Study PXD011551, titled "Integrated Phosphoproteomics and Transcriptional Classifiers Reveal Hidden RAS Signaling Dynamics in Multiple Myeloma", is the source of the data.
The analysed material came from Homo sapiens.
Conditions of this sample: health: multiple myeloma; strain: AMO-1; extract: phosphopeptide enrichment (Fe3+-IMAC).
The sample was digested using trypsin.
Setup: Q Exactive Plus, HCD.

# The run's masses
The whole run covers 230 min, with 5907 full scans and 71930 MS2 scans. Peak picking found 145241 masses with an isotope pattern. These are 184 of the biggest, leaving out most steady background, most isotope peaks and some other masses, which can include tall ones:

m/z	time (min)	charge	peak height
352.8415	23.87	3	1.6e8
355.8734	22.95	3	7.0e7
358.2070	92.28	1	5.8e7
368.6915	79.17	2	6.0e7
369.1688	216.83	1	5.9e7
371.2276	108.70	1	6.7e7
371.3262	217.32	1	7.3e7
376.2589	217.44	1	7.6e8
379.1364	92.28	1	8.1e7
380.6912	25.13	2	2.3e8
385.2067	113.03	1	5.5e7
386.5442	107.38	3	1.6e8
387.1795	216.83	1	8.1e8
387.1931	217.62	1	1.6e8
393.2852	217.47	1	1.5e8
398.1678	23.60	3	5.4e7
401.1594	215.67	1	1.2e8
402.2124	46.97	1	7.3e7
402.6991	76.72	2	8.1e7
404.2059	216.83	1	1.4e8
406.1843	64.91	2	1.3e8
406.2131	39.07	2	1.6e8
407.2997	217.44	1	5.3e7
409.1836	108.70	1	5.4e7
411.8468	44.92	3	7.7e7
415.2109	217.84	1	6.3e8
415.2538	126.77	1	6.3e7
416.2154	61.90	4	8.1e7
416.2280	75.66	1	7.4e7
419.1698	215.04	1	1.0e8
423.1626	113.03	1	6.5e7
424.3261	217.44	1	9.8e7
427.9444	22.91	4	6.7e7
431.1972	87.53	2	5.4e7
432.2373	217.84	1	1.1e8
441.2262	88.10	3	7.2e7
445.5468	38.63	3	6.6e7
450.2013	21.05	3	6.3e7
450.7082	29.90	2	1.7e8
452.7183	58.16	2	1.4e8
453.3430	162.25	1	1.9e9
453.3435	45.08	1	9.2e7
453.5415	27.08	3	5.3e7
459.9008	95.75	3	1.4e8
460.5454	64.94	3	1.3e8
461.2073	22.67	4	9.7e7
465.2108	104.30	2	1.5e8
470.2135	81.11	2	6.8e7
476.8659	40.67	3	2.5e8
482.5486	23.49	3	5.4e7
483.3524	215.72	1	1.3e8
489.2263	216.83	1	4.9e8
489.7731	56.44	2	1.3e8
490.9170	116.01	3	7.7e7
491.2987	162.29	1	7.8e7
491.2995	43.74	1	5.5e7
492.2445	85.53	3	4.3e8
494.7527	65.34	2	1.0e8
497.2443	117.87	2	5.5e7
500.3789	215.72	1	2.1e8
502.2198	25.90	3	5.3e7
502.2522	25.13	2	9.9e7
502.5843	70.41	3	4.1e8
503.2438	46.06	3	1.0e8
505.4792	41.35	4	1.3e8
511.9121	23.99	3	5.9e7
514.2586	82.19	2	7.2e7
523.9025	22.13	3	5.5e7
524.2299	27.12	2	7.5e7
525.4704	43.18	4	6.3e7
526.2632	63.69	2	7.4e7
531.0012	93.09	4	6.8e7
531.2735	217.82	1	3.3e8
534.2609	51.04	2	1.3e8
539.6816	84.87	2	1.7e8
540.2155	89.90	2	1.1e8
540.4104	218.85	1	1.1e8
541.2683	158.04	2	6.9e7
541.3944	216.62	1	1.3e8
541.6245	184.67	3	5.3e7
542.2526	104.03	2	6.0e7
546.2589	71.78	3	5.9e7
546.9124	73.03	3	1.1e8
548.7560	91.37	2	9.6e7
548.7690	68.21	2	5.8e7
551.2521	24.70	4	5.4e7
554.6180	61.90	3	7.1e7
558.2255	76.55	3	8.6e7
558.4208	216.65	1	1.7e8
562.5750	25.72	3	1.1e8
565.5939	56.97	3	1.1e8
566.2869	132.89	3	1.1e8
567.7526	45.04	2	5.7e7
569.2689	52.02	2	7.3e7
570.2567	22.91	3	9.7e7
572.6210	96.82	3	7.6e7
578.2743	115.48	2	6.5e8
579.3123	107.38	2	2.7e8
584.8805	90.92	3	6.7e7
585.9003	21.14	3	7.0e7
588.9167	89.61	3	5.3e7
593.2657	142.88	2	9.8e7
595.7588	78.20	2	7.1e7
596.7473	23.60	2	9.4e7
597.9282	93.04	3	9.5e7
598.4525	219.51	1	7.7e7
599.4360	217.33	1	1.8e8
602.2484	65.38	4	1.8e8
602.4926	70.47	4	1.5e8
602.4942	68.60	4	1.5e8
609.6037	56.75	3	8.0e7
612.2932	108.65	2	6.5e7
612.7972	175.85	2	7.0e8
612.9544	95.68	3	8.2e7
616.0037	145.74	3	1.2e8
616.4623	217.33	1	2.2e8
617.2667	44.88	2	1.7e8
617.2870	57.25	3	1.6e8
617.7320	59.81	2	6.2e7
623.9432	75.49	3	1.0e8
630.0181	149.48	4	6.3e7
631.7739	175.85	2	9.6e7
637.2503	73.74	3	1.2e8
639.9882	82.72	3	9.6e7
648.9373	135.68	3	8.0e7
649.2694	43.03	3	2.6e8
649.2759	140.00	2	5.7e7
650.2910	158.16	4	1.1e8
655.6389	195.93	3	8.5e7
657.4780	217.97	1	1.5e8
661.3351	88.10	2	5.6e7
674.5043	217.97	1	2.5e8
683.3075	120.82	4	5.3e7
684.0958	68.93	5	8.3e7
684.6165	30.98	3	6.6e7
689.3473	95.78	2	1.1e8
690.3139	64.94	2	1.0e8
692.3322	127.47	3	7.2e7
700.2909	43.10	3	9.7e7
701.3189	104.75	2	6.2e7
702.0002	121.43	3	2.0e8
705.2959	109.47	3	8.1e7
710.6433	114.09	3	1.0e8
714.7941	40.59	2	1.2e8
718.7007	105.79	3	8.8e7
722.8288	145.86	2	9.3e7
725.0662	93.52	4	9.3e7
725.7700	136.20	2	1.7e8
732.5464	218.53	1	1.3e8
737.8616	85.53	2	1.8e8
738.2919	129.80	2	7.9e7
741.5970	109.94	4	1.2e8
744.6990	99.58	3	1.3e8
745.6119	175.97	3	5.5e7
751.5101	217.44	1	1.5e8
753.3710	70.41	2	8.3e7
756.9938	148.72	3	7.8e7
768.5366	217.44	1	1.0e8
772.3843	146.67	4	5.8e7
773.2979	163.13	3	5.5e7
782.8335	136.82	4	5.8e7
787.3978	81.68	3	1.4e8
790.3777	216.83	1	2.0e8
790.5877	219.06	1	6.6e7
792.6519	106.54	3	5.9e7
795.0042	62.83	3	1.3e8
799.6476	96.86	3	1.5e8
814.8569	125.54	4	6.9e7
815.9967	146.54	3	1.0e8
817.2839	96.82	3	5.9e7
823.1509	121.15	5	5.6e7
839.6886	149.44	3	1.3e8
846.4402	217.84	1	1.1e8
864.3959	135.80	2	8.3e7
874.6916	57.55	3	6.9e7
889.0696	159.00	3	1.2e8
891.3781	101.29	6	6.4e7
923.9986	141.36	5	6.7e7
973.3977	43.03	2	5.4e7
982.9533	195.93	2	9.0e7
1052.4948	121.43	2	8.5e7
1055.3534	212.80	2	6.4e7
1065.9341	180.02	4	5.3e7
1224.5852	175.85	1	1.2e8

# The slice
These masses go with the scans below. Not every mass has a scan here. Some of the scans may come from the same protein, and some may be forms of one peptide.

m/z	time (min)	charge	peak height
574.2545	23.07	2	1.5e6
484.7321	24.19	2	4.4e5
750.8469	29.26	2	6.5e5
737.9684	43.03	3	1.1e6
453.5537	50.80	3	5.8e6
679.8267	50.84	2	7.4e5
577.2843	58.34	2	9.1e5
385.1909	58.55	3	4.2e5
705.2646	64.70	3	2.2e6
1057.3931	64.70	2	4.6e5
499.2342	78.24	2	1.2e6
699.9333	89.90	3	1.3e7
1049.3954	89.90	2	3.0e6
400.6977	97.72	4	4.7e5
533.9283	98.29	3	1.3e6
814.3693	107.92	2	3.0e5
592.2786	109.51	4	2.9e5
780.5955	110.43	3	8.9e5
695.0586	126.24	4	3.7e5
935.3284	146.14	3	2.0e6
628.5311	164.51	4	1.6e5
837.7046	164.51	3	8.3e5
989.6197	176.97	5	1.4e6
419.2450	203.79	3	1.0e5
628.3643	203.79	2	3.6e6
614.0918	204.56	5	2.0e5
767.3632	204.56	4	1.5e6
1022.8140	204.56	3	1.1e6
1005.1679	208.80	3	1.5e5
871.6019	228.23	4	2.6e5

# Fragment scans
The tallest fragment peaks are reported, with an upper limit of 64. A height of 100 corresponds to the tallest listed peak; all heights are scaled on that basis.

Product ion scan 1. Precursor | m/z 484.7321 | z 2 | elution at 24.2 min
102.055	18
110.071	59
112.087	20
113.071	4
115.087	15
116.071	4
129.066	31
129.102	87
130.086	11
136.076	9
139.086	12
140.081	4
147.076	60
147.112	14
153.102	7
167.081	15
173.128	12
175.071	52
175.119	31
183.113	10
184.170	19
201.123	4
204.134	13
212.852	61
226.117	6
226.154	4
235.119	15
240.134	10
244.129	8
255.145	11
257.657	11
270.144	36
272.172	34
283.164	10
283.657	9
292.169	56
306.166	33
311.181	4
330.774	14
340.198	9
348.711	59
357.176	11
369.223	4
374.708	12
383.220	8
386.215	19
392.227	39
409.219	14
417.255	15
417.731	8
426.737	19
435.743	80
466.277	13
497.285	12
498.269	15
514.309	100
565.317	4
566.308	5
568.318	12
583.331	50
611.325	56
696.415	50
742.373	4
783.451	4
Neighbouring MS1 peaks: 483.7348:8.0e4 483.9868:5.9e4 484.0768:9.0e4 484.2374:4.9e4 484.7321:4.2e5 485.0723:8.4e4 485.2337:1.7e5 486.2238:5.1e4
Rank 1: SSLS[Phospho]PGRGK (very high, 99%)
From: Probable ATP-dependent RNA helicase DDX23 (DDX23, Q9BUQ8)
Identified fragments: 112.09 R-NH3 immonium; 129.10 y1-H2O; 130.09 y1-NH3; 147.08 a2; 147.11 y1; 173.13 internal-SL-CO; 175.07 b2; 183.11 internal-SL-H2O; 201.12 internal-SL; 204.13 y2; 257.66 y5++; 270.14 b3-H2O; 292.17 y6-H3PO4++; 311.18 internal-PGR; 348.71 y7-H3PO4++; 357.18 b4-H3PO4; 392.23 y8-H3PO4++; 417.26 y4; 435.74 precursor-H3PO4++; 497.29 y5-NH3; 514.31 y5; 583.33 y6-H3PO4; 696.42 y7-H3PO4; 783.45 y8-H3PO4

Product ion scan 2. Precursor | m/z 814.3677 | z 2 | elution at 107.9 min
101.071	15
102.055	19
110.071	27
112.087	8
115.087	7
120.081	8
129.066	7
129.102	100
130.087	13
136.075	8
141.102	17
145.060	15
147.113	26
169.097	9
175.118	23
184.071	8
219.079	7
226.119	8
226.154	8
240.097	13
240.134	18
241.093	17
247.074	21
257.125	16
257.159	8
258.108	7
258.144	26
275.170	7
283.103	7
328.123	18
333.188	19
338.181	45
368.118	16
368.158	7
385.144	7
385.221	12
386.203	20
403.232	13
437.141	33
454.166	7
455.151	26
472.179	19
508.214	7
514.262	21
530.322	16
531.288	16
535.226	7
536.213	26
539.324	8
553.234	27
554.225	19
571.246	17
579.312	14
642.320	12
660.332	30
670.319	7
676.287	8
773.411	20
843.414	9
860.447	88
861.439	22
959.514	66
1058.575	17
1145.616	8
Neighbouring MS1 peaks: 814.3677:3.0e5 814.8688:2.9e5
Rank 1: SGS[Phospho]NGSVVSLEQQQK (high, 95%)
From: Kinesin-like protein KIF7 (KIF7, Q2M1P5)
Identified fragments: 101.07 Q immonium; 102.06 E immonium; 129.10 y1-H2O; 130.09 y1-NH3; 145.06 b2; 147.11 y1; 240.10 internal-EQ-H2O; 257.13 internal-QQ; 257.16 y2-H2O; 258.11 internal-EQ; 258.14 y2-NH3; 275.17 y2; 328.12 b4-H3PO4; 385.14 b5-H3PO4; 385.22 y3-H2O; 386.20 y3-NH3; 403.23 y3; 472.18 b6-H3PO4; 514.26 y4-NH3; 531.29 y4; 571.25 b7-H3PO4; 642.32 y5-H2O; 660.33 y5; 670.32 b8-H3PO4; 773.41 y6; 843.41 y7-NH3; 860.45 y7; 959.51 y8; 1058.58 y9; 1145.62 y10

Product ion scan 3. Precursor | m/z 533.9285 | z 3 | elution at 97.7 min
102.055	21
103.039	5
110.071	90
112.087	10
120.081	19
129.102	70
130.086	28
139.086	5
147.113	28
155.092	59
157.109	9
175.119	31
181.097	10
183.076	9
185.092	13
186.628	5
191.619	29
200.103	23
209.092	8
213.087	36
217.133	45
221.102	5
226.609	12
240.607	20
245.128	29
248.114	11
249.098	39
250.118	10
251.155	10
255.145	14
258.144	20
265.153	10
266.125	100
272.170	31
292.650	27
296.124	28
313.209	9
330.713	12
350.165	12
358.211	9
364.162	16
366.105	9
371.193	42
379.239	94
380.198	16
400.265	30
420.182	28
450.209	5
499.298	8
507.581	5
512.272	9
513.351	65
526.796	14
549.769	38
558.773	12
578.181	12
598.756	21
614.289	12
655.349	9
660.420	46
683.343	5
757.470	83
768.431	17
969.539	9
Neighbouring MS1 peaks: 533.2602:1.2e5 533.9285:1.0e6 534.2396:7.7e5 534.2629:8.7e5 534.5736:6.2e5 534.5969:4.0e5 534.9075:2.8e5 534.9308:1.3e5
Rank 1: HQPST[Phospho]PDPFLKPR (very high, 99%)
From: Histone-lysine N-methyltransferase 2D (KMT2D, O14686)
Identified fragments: 110.07 H immonium; 112.09 R-NH3 immonium; 120.08 F immonium; 157.11 y1-H2O; 175.12 y1; 185.09 internal-PS; 213.09 internal-PD; 217.13 internal-PF-CO; 245.13 internal-PF; 248.11 b2-H2O; 249.10 b2-NH3; 255.15 y2-NH3; 266.13 b2; 272.17 y2; 330.71 y5++; 358.21 internal-PFL; 366.11 internal-PST[Phospho]; 379.24 y6++; 400.27 y3; 450.21 b4; 513.35 y4; 526.80 y9-H3PO4++; 578.18 internal-PST[Phospho]PD; 660.42 y5; 757.47 y6

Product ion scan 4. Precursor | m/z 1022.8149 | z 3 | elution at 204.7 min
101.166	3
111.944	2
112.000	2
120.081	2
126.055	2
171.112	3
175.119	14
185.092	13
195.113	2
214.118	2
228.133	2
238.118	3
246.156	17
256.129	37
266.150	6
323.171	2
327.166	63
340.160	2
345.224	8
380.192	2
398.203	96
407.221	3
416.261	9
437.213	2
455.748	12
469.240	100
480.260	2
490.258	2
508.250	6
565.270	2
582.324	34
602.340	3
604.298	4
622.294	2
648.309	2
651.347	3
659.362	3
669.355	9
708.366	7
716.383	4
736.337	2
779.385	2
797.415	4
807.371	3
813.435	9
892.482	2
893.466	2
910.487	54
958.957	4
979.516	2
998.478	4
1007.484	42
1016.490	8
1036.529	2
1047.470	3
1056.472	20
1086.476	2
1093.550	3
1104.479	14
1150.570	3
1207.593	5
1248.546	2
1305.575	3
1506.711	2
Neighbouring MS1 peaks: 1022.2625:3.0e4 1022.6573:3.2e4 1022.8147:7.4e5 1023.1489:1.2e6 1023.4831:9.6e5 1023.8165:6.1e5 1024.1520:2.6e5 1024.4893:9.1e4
Rank 1: [Acetyl]-AAAAAALSGAGTPPAGGGAGGGGAGGGGS[Phospho]PPGGWAVAR (very high, 99%)
From: Forkhead box protein K2 (FOXK2, Q01167)
Identified fragments: 171.11 internal-AV; 175.12 y1; 185.09 b2; 195.11 internal-PP; 214.12 internal-AAA; 228.13 a3; 238.12 b3-H2O; 246.16 y2; 256.13 b3; 266.15 internal-PPA; 323.17 internal-PPAG; 327.17 b4; 340.16 internal-PAGGG; 345.22 y3; 380.19 b5-H2O; 398.20 b5; 407.22 y8++; 416.26 y4; 437.21 internal-PPAGGG; 455.75 y9++; 469.24 b6; 490.26 y10-H3PO4++; 582.32 b7; 602.34 y5; 604.30 y14-H3PO4++; 651.35 b8-H2O; 659.36 y6; 669.36 b8; 708.37 b9-H2O; 716.38 y7; 797.42 b10; 813.44 y8; 893.47 y9-NH3; 910.49 y9; 958.96 y25-H3PO4++; 979.52 y10-H3PO4; 1007.48 y26-H3PO4++; 1036.53 y11-H3PO4; 1047.47 y26-H2O++; 1056.47 y26++; 1093.55 y12-H3PO4; 1150.57 y13-H3PO4; 1207.59 y14-H3PO4; 1248.55 y13; 1305.58 y14; 1506.71 y19-H3PO4

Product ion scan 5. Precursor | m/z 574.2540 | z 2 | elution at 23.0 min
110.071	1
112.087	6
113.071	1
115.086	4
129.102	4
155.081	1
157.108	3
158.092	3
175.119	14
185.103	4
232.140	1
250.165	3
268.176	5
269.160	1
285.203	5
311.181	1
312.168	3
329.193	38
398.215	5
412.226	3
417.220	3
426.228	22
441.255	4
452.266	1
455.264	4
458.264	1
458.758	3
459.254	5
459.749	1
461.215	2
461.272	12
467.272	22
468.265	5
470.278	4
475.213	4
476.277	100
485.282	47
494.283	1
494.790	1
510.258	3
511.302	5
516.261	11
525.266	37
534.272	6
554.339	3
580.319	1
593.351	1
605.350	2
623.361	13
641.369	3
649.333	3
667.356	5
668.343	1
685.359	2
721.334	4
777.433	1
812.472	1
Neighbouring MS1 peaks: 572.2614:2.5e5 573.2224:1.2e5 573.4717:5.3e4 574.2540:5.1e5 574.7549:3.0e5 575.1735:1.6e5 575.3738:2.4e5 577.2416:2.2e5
Rank 1: KRSS[Phospho]LS[Phospho]PGR (low, 60%) or KRS[Phospho]SLS[Phospho]PGR (low, 40%)
Positional isomers that this scan does not fully resolve.
From: Probable ATP-dependent RNA helicase DDX23 (DDX23, Q9BUQ8)
Identified fragments (top candidate): 112.09 R-NH3 immonium; 157.11 y1-H2O; 158.09 y1-NH3; 175.12 y1; 232.14 y2; 268.18 b2-NH3; 285.20 b2; 311.18 y3-H2O; 312.17 y3-NH3; 329.19 y3; 398.22 y4-H3PO4; 441.26 b4-H3PO4; 461.22 y8-H3PO4++; 511.30 y5-H3PO4; 525.27 precursor-H3PO4++; 554.34 b5-H3PO4; 721.33 b6-H3PO4

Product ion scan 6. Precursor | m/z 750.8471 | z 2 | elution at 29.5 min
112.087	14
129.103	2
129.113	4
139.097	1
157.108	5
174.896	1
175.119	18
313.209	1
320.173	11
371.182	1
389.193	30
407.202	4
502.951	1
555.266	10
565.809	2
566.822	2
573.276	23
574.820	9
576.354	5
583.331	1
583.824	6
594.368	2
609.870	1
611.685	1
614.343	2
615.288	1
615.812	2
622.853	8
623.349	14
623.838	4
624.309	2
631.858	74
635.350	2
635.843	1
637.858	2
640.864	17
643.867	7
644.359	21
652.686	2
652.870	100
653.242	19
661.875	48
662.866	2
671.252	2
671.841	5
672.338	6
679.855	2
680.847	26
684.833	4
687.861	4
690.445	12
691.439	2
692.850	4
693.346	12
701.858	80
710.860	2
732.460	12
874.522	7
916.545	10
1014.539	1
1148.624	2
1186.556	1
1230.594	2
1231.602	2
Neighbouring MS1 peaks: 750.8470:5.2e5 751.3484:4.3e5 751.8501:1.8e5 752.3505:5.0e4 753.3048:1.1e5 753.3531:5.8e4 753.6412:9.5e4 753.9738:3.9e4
Rank 1: none found

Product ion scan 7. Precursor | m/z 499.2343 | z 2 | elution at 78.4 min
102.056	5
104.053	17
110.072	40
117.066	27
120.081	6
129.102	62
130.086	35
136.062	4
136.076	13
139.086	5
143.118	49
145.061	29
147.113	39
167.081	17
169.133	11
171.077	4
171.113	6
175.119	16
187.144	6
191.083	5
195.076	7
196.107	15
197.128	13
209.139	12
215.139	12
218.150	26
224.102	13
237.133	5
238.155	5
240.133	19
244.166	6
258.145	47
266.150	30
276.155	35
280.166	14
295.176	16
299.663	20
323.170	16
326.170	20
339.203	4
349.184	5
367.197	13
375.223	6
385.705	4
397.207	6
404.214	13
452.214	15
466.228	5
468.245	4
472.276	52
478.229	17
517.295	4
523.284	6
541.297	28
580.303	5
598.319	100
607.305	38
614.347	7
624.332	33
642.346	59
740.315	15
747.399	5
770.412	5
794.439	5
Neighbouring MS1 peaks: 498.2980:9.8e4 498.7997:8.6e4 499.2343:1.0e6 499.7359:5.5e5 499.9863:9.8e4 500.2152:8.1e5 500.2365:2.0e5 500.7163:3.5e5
Rank 1: SGITS[Phospho]PVEK (very high, 98%)
From: Histone-lysine N-methyltransferase 2D (KMT2D, O14686)
Identified fragments: 102.06 E immonium; 117.07 a2; 129.10 y1-H2O; 130.09 y1-NH3; 145.06 b2; 147.11 y1; 240.13 b3-H2O; 258.15 b3; 276.16 y2; 326.17 internal-PVE; 375.22 y3; 472.28 y4; 541.30 y5-H3PO4; 624.33 b7-H3PO4; 642.35 y6-H3PO4; 740.32 y6

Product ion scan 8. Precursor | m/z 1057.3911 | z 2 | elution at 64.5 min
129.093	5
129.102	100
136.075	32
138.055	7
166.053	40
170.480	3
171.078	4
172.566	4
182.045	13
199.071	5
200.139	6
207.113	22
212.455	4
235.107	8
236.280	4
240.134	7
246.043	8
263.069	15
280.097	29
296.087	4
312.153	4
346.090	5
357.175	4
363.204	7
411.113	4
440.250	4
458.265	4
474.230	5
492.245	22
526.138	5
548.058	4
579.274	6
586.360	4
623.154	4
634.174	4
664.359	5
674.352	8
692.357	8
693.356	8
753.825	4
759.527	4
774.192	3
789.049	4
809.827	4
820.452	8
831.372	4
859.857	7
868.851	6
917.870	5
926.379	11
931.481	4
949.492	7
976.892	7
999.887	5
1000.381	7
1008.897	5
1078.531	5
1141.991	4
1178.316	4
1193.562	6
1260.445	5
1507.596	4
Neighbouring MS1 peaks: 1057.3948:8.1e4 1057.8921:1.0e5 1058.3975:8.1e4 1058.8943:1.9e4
Rank 1: YAKESLKEEDES[Phospho]DDDNM[Oxidation] (very high, 99%)
From: Proteasome subunit alpha type-3 (PSMA3, P25788)
Identified fragments: 136.08 Y immonium; 166.05 y1; 200.14 internal-AK; 207.11 a2; 235.11 b2; 263.07 y2-NH3; 280.10 y2; 363.20 b3; 474.23 b4-H2O; 492.25 b4; 579.27 b5; 664.36 a6; 674.35 b6-H2O; 692.36 b6; 753.83 b13-H3PO4++; 820.45 b7; 868.85 b15-H3PO4++; 931.48 b8-H2O; 949.49 b8; 1078.53 b9; 1193.56 b10

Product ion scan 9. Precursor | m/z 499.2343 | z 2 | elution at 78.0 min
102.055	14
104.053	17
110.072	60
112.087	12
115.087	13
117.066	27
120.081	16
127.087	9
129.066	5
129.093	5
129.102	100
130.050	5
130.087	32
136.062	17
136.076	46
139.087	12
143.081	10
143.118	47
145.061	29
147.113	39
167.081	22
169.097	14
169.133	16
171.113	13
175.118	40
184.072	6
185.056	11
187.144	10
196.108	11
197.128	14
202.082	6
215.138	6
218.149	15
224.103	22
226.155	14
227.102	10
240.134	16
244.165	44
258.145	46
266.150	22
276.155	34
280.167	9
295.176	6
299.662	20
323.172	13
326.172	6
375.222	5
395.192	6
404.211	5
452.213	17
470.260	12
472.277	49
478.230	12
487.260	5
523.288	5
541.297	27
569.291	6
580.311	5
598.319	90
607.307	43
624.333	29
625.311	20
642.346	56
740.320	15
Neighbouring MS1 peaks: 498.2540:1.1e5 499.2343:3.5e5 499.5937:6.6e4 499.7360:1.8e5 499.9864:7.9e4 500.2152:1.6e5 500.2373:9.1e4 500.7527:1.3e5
Same precursor as scan 7 and at about the same time. The peaks in common include that scan's b2, b3, y1, y2, y3, y4 and y6.
Rank 1: SGITS[Phospho]PVEK (very high, 98%)
From: Histone-lysine N-methyltransferase 2D (KMT2D, O14686)
Identified fragments: 102.06 E immonium; 117.07 a2; 129.10 y1-H2O; 130.09 y1-NH3; 145.06 b2; 147.11 y1; 240.13 b3-H2O; 258.15 b3; 276.16 y2; 326.17 internal-PVE; 375.22 y3; 472.28 y4; 541.30 y5-H3PO4; 624.33 b7-H3PO4; 642.35 y6-H3PO4; 740.32 y6

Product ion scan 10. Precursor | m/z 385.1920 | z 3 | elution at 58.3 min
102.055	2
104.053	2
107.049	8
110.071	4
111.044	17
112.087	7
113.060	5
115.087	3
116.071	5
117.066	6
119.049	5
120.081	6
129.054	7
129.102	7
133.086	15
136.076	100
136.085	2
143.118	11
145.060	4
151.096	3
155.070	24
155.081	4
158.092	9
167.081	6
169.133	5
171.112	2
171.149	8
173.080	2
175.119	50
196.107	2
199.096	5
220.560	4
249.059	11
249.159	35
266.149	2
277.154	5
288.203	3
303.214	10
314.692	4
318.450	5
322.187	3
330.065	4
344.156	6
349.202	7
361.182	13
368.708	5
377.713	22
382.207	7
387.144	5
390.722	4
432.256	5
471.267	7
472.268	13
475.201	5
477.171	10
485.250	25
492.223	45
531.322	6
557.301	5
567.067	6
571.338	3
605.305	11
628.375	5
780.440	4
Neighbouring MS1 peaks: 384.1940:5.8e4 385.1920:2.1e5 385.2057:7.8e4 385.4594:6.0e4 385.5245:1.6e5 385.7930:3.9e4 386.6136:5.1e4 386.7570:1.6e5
Relative to scan 7, the neutral mass is about 156.10 Da heavier. Recurring here: that scan's b2. Moved by the same mass: scan 7's y1 to 303.21 (y2 here), y2 to 432.26 (y3 here), y3 to 531.32 (y4 here), y4 to 628.38 (y5 here).
Rank 1: SGITS[Phospho]PVEKR (high, 95%)
From: Histone-lysine N-methyltransferase 2D (KMT2D, O14686)
Identified fragments: 102.06 E immonium; 112.09 R-NH3 immonium; 117.07 a2; 145.06 b2; 158.09 y1-NH3; 175.12 y1; 303.21 y2; 314.69 y5++; 349.20 y6-H3PO4++; 432.26 y3; 531.32 y4; 628.38 y5

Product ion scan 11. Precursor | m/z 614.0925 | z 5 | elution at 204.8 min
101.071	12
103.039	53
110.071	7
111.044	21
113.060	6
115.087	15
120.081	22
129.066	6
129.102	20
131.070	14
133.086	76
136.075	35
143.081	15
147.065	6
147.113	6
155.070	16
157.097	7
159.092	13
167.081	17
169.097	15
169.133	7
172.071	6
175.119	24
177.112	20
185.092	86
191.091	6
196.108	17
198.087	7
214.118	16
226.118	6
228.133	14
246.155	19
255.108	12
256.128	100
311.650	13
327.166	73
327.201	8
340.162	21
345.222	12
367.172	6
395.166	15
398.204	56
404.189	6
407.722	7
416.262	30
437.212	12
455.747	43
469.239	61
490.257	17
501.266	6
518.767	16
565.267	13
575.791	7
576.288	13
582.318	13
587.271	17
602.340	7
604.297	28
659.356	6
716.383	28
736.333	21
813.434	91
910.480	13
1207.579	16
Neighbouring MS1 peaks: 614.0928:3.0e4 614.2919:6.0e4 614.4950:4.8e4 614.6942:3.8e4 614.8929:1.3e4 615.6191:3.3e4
The same neutral mass as scan 4, in a different charge state and at about the same time. Shared peaks include that scan's y3, y4, y5, y6, y7, y8, y9 and y9++.
Rank 1: [Acetyl]-AAAAAALSGAGTPPAGGGAGGGGAGGGGS[Phospho]PPGGWAVAR (very high, 99%)
From: Forkhead box protein K2 (FOXK2, Q01167)
Identified fragments: 101.07 internal-GA-CO; 115.09 internal-AA-CO; 129.07 internal-GA; 143.08 internal-AA; 157.10 a2; 159.09 W immonium; 167.08 b2-H2O; 169.10 internal-PA; 172.07 internal-GGG; 175.12 y1; 185.09 b2; 214.12 internal-AAA; 226.12 internal-PAG; 228.13 a3; 246.16 y2; 256.13 b3; 327.17 b4; 327.20 internal-AAAL; 340.16 internal-PAGGG; 345.22 y3; 398.20 b5; 416.26 y4; 437.21 internal-PPAGGG; 455.75 y9++; 469.24 b6; 490.26 y10-H3PO4++; 518.77 y11-H3PO4++; 575.79 y13-H3PO4++; 582.32 b7; 602.34 y5; 604.30 y14-H3PO4++; 659.36 y6; 716.38 y7; 813.43 y8; 910.48 y9; 1207.58 y14-H3PO4

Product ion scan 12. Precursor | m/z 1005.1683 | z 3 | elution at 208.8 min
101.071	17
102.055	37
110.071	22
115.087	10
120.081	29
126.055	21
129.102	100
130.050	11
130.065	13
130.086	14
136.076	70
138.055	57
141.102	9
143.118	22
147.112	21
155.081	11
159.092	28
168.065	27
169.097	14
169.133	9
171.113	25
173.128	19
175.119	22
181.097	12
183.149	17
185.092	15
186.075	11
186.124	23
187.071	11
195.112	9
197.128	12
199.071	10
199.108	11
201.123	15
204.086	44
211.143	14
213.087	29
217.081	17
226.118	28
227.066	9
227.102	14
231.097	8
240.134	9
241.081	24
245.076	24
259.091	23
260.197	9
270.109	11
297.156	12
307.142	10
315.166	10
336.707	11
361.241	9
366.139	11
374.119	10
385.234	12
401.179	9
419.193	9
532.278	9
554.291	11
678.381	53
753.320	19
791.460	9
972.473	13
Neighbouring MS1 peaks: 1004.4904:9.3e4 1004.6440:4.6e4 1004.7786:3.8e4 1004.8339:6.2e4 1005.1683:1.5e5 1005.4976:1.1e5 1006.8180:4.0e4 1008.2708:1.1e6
Rank 1: GLEGKS[Phospho]PDTGPDWLKQFDAVLPGYTLK picked at isotope +1 (moderate, 75%)
From: Histone-lysine N-methyltransferase 2D (KMT2D, O14686), if the peptide is right
Identified fragments: 101.07 Q immonium; 102.06 E immonium; 120.08 F immonium; 129.10 y1-H2O; 130.09 y1-NH3; 136.08 Y immonium; 143.12 a2; 147.11 y1; 159.09 W immonium; 171.11 b2; 260.20 y2; 270.11 internal-GPD; 297.16 internal-EGK-H2O; 315.17 internal-EGK; 361.24 y3; 419.19 internal-PGYT; 532.28 internal-PGYTL; 554.29 b6-H3PO4; 678.38 y6; 791.46 y7

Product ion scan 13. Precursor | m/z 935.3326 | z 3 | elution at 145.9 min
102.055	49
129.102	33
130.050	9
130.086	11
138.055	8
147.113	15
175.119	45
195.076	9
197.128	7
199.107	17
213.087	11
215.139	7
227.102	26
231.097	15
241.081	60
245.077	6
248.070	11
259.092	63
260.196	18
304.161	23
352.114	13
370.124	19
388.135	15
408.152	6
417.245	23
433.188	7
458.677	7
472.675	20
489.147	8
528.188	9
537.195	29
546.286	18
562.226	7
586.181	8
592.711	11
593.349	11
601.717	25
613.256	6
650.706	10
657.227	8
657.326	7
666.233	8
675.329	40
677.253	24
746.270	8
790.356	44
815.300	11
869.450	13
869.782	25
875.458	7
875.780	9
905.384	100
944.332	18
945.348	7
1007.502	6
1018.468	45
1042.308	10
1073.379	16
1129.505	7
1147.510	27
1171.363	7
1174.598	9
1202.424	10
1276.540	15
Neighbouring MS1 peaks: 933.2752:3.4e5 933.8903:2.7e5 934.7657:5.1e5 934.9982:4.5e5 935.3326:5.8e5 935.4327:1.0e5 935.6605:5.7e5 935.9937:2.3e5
Rank 1: EEEEEEEGS[Phospho]PQEEEEEEEEENR picked at isotope +1 (low, 50%)
Identified fragments: 102.06 a1; 175.12 y1; 231.10 a2; 241.08 b2-H2O; 259.09 b2; 370.12 b3-H2O; 388.14 b3; 458.68 y7-H2O++

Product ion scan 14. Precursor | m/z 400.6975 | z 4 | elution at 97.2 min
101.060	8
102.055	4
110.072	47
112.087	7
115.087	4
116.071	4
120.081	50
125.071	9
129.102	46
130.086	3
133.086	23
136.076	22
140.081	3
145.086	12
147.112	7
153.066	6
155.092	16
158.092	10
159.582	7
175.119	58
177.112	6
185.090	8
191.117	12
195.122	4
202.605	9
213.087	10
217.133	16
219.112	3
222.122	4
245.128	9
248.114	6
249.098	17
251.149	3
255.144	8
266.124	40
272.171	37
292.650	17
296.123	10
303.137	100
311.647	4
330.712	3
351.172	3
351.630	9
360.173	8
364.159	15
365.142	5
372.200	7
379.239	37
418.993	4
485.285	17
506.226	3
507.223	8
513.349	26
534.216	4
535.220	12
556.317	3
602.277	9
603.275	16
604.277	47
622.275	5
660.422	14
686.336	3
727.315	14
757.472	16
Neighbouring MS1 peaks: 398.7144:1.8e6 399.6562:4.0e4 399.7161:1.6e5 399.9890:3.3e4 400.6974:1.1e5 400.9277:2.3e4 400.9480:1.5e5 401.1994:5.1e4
The same neutral mass as scan 3, at another charge and at about the same time. The peaks in common include that scan's b2, y1, y2, y4, y5, y5++, y6 and y6++.
Rank 1: HQPST[Phospho]PDPFLKPR (moderate, 70%) or HQPS[Phospho]TPDPFLKPR (very low, 30%)
Positional isomers that this scan does not fully resolve.
From: Histone-lysine N-methyltransferase 2D (KMT2D, O14686)
Identified fragments (top candidate): 110.07 H immonium; 112.09 R-NH3 immonium; 120.08 F immonium; 158.09 y1-NH3; 175.12 y1; 185.09 internal-PS; 213.09 internal-PD; 217.13 internal-PF-CO; 245.13 internal-PF; 248.11 b2-H2O; 249.10 b2-NH3; 255.14 y2-NH3; 266.12 b2; 272.17 y2; 330.71 y5++; 379.24 y6++; 513.35 y4; 660.42 y5; 757.47 y6

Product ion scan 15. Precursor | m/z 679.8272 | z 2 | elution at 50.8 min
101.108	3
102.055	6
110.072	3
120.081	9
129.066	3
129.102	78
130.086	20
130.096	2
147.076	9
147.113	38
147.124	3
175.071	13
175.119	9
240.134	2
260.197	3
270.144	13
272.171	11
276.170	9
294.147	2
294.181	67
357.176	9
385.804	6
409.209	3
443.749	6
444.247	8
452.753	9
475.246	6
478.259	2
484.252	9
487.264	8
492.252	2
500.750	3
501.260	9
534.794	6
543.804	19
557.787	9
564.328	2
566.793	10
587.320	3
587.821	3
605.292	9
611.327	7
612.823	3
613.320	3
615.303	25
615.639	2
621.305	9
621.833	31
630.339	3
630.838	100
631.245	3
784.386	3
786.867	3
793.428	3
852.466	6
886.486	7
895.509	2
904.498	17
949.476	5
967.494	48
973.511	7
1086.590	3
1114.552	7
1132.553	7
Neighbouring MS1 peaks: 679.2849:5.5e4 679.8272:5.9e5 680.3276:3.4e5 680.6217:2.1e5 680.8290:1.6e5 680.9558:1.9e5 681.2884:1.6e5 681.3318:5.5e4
Compared with scan 1, the neutral mass is about 390.19 Da heavier. The peaks in common include scan 1's b2 and y1. Moved by the same mass, divided by the ion's charge: that scan's y5 to 904.50 (y8 here), y5++ to 452.75 (y8++ here).
Rank 1: SSLS[Phospho]PGRGKDFK (very high, 99%)
From: Probable ATP-dependent RNA helicase DDX23 (DDX23, Q9BUQ8)
Identified fragments: 101.11 K immonium; 120.08 F immonium; 129.10 y1-H2O; 130.09 y1-NH3; 147.08 a2; 147.11 y1; 175.07 b2; 270.14 b3-H2O; 276.17 y2-H2O; 294.18 y2; 357.18 b4-H3PO4; 409.21 y3; 443.75 y8-H2O++; 452.75 y8++; 484.25 b10-H3PO4++; 487.26 y9-H3PO4++; 543.80 y10-H3PO4++; 557.79 b11-H3PO4++; 587.32 y11-H3PO4++; 587.82 y11-H3PO4++ iso1; 611.33 internal-PGRGKD; 630.84 precursor-H3PO4++; 852.47 b9-H3PO4; 886.49 y8-H2O; 904.50 y8; 967.49 b10-H3PO4

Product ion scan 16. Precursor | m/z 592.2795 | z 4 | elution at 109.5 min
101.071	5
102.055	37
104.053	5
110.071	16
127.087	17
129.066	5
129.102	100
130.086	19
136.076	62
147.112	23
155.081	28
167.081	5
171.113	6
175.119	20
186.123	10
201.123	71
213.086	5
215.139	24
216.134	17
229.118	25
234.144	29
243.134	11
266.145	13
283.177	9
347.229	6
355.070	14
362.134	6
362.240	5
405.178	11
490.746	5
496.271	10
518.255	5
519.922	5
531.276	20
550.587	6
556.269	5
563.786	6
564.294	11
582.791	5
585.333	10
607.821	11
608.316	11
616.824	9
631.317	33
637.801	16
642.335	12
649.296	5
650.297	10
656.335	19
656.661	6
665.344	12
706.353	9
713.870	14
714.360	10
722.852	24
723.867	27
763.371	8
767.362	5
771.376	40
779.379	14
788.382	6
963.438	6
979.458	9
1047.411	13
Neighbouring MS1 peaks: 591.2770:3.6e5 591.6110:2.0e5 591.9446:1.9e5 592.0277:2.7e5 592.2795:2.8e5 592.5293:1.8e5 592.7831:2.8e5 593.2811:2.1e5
Rank 1: LEGPVS[Phospho]PDVEPGKEETEESKK picked at isotope +2 (high, 90%)
From: Histone-lysine N-methyltransferase 2D (KMT2D, O14686)
Identified fragments: 102.06 E immonium; 129.10 y1-H2O; 130.09 y1-NH3; 147.11 y1; 215.14 a2; 243.13 b2; 362.24 y3; 582.79 y10++; 631.32 y11++; 979.46 y8

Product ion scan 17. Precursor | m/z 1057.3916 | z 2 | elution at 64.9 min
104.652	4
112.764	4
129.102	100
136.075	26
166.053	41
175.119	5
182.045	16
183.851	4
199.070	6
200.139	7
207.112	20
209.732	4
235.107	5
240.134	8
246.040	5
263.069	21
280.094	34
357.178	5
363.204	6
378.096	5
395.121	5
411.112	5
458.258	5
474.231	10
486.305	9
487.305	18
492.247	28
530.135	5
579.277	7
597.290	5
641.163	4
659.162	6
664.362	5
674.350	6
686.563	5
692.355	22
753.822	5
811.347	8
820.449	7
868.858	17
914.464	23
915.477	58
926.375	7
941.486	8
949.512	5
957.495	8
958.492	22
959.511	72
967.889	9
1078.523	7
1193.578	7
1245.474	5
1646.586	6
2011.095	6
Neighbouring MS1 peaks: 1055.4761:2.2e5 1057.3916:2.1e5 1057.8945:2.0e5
Same precursor as scan 8 and at about the same time. Shared peaks include scan 8's b5, b6, b7, b8, b9, b10, y1 and y2.
Rank 1: YAKESLKEEDES[Phospho]DDDNM[Oxidation] (very high, 99%)
From: Proteasome subunit alpha type-3 (PSMA3, P25788)
Identified fragments: 136.08 Y immonium; 166.05 y1; 207.11 a2; 235.11 b2; 263.07 y2-NH3; 280.09 y2; 363.20 b3; 378.10 y3-NH3; 395.12 y3; 458.26 internal-KESL; 474.23 b4-H2O; 492.25 b4; 579.28 b5; 597.29 b10++; 664.36 a6; 674.35 b6-H2O; 692.36 b6; 753.82 b13-H3PO4++; 811.35 b14-H3PO4++; 820.45 b7; 868.86 b15-H3PO4++; 949.51 b8; 1078.52 b9; 1193.58 b10

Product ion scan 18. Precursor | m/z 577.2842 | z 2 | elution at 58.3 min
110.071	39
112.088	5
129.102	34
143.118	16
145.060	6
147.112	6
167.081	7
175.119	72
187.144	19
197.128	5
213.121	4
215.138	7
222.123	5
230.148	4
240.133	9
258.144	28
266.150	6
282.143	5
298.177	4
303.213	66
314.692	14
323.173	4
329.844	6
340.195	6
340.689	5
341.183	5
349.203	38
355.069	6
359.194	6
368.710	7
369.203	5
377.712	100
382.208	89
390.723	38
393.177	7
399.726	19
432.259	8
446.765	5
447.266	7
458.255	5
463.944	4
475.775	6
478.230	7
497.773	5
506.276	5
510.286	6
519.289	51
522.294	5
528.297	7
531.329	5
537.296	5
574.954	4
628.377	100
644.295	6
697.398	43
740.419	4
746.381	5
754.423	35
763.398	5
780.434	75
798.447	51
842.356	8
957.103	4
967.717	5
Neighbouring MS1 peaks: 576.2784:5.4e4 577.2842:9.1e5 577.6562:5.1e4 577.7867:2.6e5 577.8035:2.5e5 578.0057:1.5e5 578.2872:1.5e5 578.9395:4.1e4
Same neutral mass as scan 10, at another charge and at about the same time. Recurring here: scan 10's b2, y1, y2, y3, y4, y5 and y5++.
Rank 1: SGITS[Phospho]PVEKR (very high, 99%)
From: Histone-lysine N-methyltransferase 2D (KMT2D, O14686)
Identified fragments: 112.09 R-NH3 immonium; 145.06 b2; 175.12 y1; 187.14 internal-IT-CO; 197.13 internal-PV; 215.14 internal-IT; 230.15 a3; 240.13 b3-H2O; 258.14 b3; 303.21 y2; 314.69 y5++; 341.18 b4-H2O; 349.20 y6-H3PO4++; 359.19 b4; 399.73 y7-H3PO4++; 432.26 y3; 528.30 precursor-H3PO4++; 531.33 y4; 628.38 y5; 697.40 y6-H3PO4; 798.45 y7-H3PO4

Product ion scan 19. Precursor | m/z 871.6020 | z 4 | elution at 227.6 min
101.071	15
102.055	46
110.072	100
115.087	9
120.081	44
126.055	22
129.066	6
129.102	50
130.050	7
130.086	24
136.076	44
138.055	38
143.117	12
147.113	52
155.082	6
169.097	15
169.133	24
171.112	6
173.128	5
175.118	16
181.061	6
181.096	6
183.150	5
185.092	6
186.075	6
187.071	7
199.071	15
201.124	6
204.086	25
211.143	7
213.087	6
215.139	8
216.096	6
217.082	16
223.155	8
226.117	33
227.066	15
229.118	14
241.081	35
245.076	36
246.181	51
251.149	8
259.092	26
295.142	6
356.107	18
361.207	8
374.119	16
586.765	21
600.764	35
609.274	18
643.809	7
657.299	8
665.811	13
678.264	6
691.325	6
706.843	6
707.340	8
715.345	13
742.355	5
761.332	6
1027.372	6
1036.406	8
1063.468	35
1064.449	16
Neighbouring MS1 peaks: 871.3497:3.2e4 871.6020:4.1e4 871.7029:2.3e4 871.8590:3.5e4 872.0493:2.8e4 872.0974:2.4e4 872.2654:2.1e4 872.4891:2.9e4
Rank 1: EEEEEEEGS[Phospho]IMN[Deamidated]GSTAEDEEQTRSGAPWFK picked at isotope +1 (very low, 20%) or VGGGGTAGGDRWEGEDEDEDVKDNWDDDDDEK picked at isotope +1 (very low, 15%)
From: Nexilin (NEXN, Q0ZGT2), if the peptide is right
Identified fragments (top candidate): 101.07 Q immonium; 102.06 a1; 120.08 F immonium; 129.10 y1-H2O; 130.09 y1-NH3; 147.11 y1; 241.08 b2-H2O; 259.09 b2

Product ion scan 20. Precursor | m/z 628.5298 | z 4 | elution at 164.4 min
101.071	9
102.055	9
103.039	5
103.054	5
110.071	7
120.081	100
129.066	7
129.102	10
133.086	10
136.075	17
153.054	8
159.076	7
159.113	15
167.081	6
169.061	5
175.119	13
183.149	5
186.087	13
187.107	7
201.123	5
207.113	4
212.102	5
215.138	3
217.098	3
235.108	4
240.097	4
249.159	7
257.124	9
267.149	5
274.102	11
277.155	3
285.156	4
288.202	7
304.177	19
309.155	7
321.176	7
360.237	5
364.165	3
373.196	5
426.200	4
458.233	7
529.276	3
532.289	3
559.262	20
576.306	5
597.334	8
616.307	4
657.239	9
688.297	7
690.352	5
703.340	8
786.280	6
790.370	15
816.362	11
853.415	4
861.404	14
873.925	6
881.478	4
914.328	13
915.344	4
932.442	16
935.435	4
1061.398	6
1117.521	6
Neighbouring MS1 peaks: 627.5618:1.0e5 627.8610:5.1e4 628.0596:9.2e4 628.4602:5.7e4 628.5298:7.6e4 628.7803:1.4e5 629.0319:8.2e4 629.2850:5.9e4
Rank 1: RFS[Phospho]ADEQFFSVGQAASSSAHSSK (very high, 99%)
From: Phosphorylase b kinase regulatory subunit alpha, liver isoform (PHKA2, P46019)
Identified fragments: 101.07 Q immonium; 102.06 E immonium; 110.07 H immonium; 120.08 F immonium; 129.10 y1-H2O; 159.08 internal-AS; 159.11 internal-SV-CO; 186.09 internal-GQ; 187.11 internal-SV; 207.11 internal-FS-CO; 217.10 internal-FS-H2O; 235.11 internal-FS; 257.12 internal-GQA; 285.16 internal-VGQ; 304.18 b2; 321.18 y3; 373.20 b3-H3PO4; 458.23 y4; 529.28 y5; 559.26 y12++; 616.31 y6; 657.24 b5; 688.30 b6-H3PO4; 703.34 y7; 786.28 b6; 790.37 y8; 816.36 b7-H3PO4; 861.40 y9; 914.33 b7; 932.44 y10; 1061.40 b8; 1117.52 y12

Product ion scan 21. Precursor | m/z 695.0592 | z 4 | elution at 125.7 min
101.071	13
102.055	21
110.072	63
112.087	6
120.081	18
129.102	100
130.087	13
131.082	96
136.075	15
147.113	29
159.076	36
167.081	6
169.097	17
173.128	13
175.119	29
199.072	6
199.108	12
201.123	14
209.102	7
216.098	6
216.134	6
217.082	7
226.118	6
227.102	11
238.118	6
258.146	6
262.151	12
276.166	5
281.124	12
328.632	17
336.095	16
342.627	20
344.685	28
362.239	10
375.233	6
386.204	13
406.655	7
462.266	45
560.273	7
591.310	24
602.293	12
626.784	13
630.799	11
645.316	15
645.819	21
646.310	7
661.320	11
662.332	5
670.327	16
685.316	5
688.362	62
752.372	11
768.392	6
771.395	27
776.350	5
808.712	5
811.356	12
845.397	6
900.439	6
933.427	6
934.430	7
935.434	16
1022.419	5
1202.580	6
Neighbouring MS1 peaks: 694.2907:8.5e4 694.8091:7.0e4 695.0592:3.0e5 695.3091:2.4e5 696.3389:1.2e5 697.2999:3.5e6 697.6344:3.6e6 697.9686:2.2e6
Rank 1: SAPAS[Phospho]PNHAGVLSAHSSGAQT[Phospho]PESLSR picked at isotope +1 (very low, 25%) or SAPASPNHAGVLS[Phospho]AHSSGAQT[Phospho]PESLSR picked at isotope +1 (very low, 20%) or SAPASPNHAGVLSAHS[Phospho]SGAQT[Phospho]PESLSR picked at isotope +1 (very low, 15%) or SAPASPNHAGVLSAHSS[Phospho]GAQT[Phospho]PESLSR picked at isotope +1 (very low, 15%)
Positional isomers that this scan does not fully resolve.
From: Forkhead box protein K2 (FOXK2, Q01167), if the peptide is right
Identified fragments (top candidate): 101.07 Q immonium; 102.06 E immonium; 110.07 H immonium; 112.09 R-NH3 immonium; 131.08 a2; 159.08 b2; 169.10 internal-AP; 173.13 internal-LS-CO; 175.12 y1; 199.07 internal-ES-H2O; 199.11 internal-PE-CO; 201.12 internal-LS; 209.10 internal-HA; 216.10 internal-SGA; 217.08 internal-ES; 227.10 internal-PE; 238.12 b3-H2O; 262.15 y2; 336.10 internal-PAS[Phospho]; 344.69 y6++; 375.23 y3; 386.20 y7-H3PO4++; 462.27 y4; 591.31 y5; 688.36 y6; 771.40 y7-H3PO4

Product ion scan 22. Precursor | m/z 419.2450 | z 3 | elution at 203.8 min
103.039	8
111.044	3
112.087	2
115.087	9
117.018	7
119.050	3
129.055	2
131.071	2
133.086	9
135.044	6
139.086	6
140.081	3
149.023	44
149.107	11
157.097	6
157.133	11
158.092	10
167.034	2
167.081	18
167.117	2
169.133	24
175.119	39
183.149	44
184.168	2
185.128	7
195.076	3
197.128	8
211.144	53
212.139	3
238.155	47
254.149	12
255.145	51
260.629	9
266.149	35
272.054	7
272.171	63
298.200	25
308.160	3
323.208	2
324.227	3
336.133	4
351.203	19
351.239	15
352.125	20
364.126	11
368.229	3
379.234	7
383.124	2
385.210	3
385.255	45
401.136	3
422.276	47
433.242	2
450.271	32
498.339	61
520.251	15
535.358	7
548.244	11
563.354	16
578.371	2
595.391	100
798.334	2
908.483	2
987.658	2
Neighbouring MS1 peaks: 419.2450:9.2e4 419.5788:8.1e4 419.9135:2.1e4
Rank 1: ALS[Phospho]PVIPLIPR (very high, 99%)
From: Histone-lysine N-methyltransferase 2D (KMT2D, O14686)
Identified fragments: 112.09 R-NH3 immonium; 157.13 a2; 158.09 y1-NH3; 167.12 b2-H2O; 169.13 internal-PV-CO; 175.12 y1; 183.15 internal-IP-CO; 185.13 b2; 197.13 internal-PV; 211.14 internal-IP; 254.15 b3-H3PO4; 255.15 y2-NH3; 272.17 y2; 298.20 y5++; 324.23 internal-IPL; 351.20 b4-H3PO4; 352.13 b3; 364.13 internal-S[Phospho]PV; 368.23 y3-NH3; 385.26 y3; 450.27 b5-H3PO4; 498.34 y4; 520.25 a5; 548.24 b5; 563.35 b6-H3PO4; 578.37 y5-NH3; 595.39 y5

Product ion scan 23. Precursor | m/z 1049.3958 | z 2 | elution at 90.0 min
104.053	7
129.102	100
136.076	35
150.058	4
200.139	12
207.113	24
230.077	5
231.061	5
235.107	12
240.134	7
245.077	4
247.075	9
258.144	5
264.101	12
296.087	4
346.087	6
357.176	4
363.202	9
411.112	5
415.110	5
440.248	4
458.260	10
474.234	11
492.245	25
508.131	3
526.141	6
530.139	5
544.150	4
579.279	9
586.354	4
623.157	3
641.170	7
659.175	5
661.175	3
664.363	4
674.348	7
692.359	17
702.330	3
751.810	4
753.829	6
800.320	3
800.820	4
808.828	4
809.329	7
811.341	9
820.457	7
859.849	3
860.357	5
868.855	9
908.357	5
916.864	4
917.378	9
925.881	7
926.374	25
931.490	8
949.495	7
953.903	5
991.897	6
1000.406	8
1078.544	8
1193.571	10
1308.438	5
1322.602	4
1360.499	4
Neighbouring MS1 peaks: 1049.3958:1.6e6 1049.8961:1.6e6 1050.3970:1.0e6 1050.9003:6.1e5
Against scan 8, the neutral mass is about 15.99 Da lighter. The peaks in common include that scan's b3, b4, b5, b6, b7, b8, b9 and b10. Moved by the same mass: that scan's y1 to 150.06, y2 to 264.10.
Rank 1: YAKESLKEEDES[Phospho]DDDNM (very high, 99%)
From: Proteasome subunit alpha type-3 (PSMA3, P25788)
Identified fragments: 104.05 M immonium; 136.08 Y immonium; 150.06 y1; 200.14 internal-AK; 207.11 a2; 230.08 internal-DN; 231.06 internal-DD; 235.11 b2; 240.13 internal-KE-H2O; 245.08 internal-ED; 247.08 y2-NH3; 258.14 internal-KE; 264.10 y2; 346.09 internal-DDD; 363.20 b3; 458.26 internal-KESL; 474.23 b4-H2O; 492.25 b4; 579.28 b5; 664.36 a6; 674.35 b6-H2O; 692.36 b6; 753.83 b13-H3PO4++; 811.34 b14-H3PO4++; 820.46 b7; 868.86 b15-H3PO4++; 925.88 b16-H3PO4++; 931.49 b8-H2O; 949.50 b8; 1000.41 precursor-H3PO4++; 1078.54 b9; 1193.57 b10; 1308.44 y11-H3PO4; 1322.60 b11

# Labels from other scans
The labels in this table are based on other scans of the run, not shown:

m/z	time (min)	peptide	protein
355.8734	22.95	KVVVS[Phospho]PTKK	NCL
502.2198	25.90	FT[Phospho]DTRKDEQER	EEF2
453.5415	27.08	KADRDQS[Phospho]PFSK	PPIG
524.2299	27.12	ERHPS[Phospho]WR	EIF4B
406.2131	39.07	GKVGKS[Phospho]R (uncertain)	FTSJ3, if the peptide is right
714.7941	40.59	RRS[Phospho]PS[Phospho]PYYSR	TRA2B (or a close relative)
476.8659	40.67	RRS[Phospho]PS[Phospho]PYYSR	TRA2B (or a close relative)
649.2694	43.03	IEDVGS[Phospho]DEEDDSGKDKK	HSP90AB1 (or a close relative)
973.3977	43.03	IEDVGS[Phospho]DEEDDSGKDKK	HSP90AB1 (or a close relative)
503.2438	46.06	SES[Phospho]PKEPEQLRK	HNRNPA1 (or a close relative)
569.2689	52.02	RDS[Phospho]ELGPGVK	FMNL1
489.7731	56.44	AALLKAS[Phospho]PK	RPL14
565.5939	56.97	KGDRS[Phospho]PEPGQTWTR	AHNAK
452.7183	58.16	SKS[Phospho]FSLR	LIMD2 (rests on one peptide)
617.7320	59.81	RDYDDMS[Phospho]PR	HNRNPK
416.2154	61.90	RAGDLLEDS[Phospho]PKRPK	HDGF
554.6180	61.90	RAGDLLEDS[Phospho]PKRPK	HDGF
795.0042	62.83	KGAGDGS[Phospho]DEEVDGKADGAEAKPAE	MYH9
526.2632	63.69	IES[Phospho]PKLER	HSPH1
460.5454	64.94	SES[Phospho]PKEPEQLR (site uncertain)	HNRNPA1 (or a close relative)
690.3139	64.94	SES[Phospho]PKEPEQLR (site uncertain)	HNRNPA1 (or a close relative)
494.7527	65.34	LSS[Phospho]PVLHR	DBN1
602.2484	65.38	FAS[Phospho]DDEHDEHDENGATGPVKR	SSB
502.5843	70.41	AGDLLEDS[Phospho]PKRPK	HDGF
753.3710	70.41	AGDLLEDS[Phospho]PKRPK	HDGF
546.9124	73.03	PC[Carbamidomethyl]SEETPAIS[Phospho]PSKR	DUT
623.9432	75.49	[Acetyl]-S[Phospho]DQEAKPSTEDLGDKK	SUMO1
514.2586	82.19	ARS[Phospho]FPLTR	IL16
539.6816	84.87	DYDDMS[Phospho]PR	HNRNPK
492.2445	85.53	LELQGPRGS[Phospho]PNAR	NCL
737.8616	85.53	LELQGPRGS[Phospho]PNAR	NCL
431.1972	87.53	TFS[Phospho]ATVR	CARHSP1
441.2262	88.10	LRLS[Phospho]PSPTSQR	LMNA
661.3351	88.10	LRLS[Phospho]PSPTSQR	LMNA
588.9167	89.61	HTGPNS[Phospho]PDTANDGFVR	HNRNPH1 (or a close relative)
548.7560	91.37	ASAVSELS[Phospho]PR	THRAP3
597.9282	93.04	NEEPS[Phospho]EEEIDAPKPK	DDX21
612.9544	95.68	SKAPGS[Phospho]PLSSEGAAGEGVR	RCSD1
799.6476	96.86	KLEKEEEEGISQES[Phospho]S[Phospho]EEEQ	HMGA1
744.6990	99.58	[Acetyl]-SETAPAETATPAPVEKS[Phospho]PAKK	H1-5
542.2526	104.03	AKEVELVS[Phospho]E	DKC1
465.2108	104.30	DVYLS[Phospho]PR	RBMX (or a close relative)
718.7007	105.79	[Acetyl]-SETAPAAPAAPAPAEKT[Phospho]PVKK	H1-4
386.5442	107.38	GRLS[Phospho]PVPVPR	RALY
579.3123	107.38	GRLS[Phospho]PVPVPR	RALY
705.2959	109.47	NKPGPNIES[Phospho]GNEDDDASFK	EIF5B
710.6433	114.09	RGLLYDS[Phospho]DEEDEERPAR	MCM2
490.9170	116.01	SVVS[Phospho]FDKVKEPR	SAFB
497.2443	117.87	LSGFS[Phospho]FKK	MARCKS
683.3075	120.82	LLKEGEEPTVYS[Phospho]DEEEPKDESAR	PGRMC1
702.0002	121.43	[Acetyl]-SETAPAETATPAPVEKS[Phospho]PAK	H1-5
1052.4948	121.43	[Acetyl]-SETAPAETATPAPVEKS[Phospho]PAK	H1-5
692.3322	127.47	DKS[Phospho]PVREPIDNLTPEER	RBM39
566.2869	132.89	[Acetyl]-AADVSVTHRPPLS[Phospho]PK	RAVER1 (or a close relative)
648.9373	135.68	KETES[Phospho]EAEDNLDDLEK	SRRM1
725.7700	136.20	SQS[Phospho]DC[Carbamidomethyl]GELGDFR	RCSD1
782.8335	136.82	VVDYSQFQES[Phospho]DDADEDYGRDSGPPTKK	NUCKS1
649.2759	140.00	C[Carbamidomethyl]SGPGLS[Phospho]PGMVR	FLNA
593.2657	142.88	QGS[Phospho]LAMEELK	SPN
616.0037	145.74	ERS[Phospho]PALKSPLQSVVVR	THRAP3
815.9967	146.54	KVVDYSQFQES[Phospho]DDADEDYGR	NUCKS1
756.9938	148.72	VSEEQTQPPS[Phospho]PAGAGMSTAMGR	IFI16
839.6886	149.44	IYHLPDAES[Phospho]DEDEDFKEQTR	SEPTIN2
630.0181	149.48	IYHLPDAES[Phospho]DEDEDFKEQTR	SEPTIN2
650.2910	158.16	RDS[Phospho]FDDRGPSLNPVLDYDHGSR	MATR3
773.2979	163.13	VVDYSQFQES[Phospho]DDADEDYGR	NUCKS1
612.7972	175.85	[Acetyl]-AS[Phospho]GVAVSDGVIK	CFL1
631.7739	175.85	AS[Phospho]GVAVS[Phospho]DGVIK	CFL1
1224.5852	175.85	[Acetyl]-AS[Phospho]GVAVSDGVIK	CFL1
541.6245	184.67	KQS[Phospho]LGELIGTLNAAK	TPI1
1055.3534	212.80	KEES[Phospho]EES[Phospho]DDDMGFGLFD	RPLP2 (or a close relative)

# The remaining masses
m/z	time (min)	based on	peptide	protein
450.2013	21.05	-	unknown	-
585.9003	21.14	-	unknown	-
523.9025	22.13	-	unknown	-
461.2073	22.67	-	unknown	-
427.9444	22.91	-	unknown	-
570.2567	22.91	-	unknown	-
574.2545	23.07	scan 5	KRSS[Phospho]LS[Phospho]PGR (site uncertain)	DDX23
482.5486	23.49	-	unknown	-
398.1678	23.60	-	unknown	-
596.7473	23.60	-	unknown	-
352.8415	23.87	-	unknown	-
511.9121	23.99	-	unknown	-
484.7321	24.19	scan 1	SSLS[Phospho]PGRGK	DDX23
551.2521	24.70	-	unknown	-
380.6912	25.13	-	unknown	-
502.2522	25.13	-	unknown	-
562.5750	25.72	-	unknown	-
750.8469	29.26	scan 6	unknown	-
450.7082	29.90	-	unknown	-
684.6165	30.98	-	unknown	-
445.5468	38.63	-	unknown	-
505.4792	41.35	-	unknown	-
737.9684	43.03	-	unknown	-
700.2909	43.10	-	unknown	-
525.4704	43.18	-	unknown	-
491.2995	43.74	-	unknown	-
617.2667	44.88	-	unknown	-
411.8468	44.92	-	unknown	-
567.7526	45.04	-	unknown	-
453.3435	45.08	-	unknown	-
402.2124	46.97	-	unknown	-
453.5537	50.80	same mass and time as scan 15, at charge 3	SSLS[Phospho]PGRGKDFK	DDX23
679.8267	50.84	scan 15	SSLS[Phospho]PGRGKDFK	DDX23
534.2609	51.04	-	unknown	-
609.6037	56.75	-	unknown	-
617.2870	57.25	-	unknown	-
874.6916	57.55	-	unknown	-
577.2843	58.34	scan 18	SGITS[Phospho]PVEKR	KMT2D
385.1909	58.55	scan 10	SGITS[Phospho]PVEKR	KMT2D
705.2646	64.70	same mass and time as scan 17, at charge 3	YAKESLKEEDES[Phospho]DDDNM[Oxidation]	PSMA3
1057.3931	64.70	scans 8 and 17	YAKESLKEEDES[Phospho]DDDNM[Oxidation]	PSMA3
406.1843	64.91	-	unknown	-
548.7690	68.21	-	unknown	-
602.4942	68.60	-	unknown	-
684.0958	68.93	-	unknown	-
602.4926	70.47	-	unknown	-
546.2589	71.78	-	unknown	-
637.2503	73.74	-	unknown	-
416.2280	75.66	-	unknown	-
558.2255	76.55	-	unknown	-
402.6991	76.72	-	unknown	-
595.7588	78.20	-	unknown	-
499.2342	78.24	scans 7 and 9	SGITS[Phospho]PVEK	KMT2D
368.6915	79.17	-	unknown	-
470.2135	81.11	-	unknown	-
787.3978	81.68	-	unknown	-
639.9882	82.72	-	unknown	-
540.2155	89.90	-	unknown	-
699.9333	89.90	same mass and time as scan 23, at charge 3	YAKESLKEEDES[Phospho]DDDNM	PSMA3
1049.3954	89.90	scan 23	YAKESLKEEDES[Phospho]DDDNM	PSMA3
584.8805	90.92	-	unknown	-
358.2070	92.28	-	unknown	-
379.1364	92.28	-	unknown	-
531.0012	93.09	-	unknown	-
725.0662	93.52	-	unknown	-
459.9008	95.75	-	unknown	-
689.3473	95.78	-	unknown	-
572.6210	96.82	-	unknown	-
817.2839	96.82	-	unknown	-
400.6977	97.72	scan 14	HQPST[Phospho]PDPFLKPR (site uncertain)	KMT2D
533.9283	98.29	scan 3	HQPST[Phospho]PDPFLKPR	KMT2D
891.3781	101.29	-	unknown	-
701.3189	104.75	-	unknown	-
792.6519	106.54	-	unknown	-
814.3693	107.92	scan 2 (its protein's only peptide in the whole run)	SGS[Phospho]NGSVVSLEQQQK	KIF7 (rests on one peptide)
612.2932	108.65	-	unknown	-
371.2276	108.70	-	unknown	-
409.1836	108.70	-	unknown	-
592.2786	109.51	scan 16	LEGPVS[Phospho]PDVEPGKEETEESKK picked at isotope +2	KMT2D
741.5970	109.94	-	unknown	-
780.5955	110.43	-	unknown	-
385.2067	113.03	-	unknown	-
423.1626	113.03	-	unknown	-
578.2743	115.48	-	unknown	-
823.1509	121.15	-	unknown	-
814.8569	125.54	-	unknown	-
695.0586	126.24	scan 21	SAPAS[Phospho]PNHAGVLSAHSSGAQT[Phospho]PESLSR picked at isotope +1 (only a guess)	FOXK2, if the peptide is right
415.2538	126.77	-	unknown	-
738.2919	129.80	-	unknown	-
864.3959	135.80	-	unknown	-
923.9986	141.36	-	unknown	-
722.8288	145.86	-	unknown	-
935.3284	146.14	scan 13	EEEEEEEGS[Phospho]PQEEEEEEEEENR picked at isotope +1 (uncertain)	-
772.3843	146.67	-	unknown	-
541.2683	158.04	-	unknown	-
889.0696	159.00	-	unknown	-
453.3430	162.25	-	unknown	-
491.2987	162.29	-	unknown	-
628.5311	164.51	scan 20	RFS[Phospho]ADEQFFSVGQAASSSAHSSK	PHKA2
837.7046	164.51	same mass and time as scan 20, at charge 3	RFS[Phospho]ADEQFFSVGQAASSSAHSSK	PHKA2
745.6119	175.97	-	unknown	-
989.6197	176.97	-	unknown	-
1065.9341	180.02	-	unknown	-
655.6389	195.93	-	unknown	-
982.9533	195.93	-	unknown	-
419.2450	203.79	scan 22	ALS[Phospho]PVIPLIPR	KMT2D
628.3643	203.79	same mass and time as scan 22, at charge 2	ALS[Phospho]PVIPLIPR	KMT2D
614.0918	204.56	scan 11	[Acetyl]-AAAAAALSGAGTPPAGGGAGGGGAGGGGS[Phospho]PPGGWAVAR	FOXK2
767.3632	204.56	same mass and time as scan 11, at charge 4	[Acetyl]-AAAAAALSGAGTPPAGGGAGGGGAGGGGS[Phospho]PPGGWAVAR	FOXK2
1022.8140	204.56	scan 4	[Acetyl]-AAAAAALSGAGTPPAGGGAGGGGAGGGGS[Phospho]PPGGWAVAR	FOXK2
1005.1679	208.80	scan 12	GLEGKS[Phospho]PDTGPDWLKQFDAVLPGYTLK picked at isotope +1 (uncertain)	KMT2D, if the peptide is right
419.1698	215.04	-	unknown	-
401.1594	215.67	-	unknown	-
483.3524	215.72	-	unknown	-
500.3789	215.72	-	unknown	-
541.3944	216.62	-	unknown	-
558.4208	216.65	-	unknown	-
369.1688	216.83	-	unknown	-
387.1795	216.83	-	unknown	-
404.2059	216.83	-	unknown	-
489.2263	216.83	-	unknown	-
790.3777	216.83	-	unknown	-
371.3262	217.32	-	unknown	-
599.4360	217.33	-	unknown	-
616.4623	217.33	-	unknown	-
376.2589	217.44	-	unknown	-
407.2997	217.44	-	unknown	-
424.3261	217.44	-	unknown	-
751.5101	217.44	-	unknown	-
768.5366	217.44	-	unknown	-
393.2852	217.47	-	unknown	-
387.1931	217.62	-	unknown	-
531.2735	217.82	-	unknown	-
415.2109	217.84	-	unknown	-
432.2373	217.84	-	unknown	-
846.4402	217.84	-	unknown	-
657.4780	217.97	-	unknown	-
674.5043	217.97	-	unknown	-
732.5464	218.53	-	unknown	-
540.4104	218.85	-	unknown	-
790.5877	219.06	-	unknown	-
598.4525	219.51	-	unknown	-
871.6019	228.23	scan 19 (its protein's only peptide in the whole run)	EEEEEEEGS[Phospho]IMN[Deamidated]GSTAEDEEQTRSGAPWFK picked at isotope +1 (only a guess)	NEXN, if the peptide is right (rests on one peptide)

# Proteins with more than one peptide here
- Scans 1, 5 and 15: 3 peptides of Probable ATP-dependent RNA helicase DDX23 (DDX23, Q9BUQ8). These scans cover residues 104-117 of its 820 residues.
- Scans 3, 7, 9, 10, 14, 16, 18 and 22: 5 peptides of Histone-lysine N-methyltransferase 2D (KMT2D, O14686). These scans cover residues 1666-1686, 2236-2248, 2636-2645 and 4736-4746 of its 5537 residues. Scan 12 may belong here too.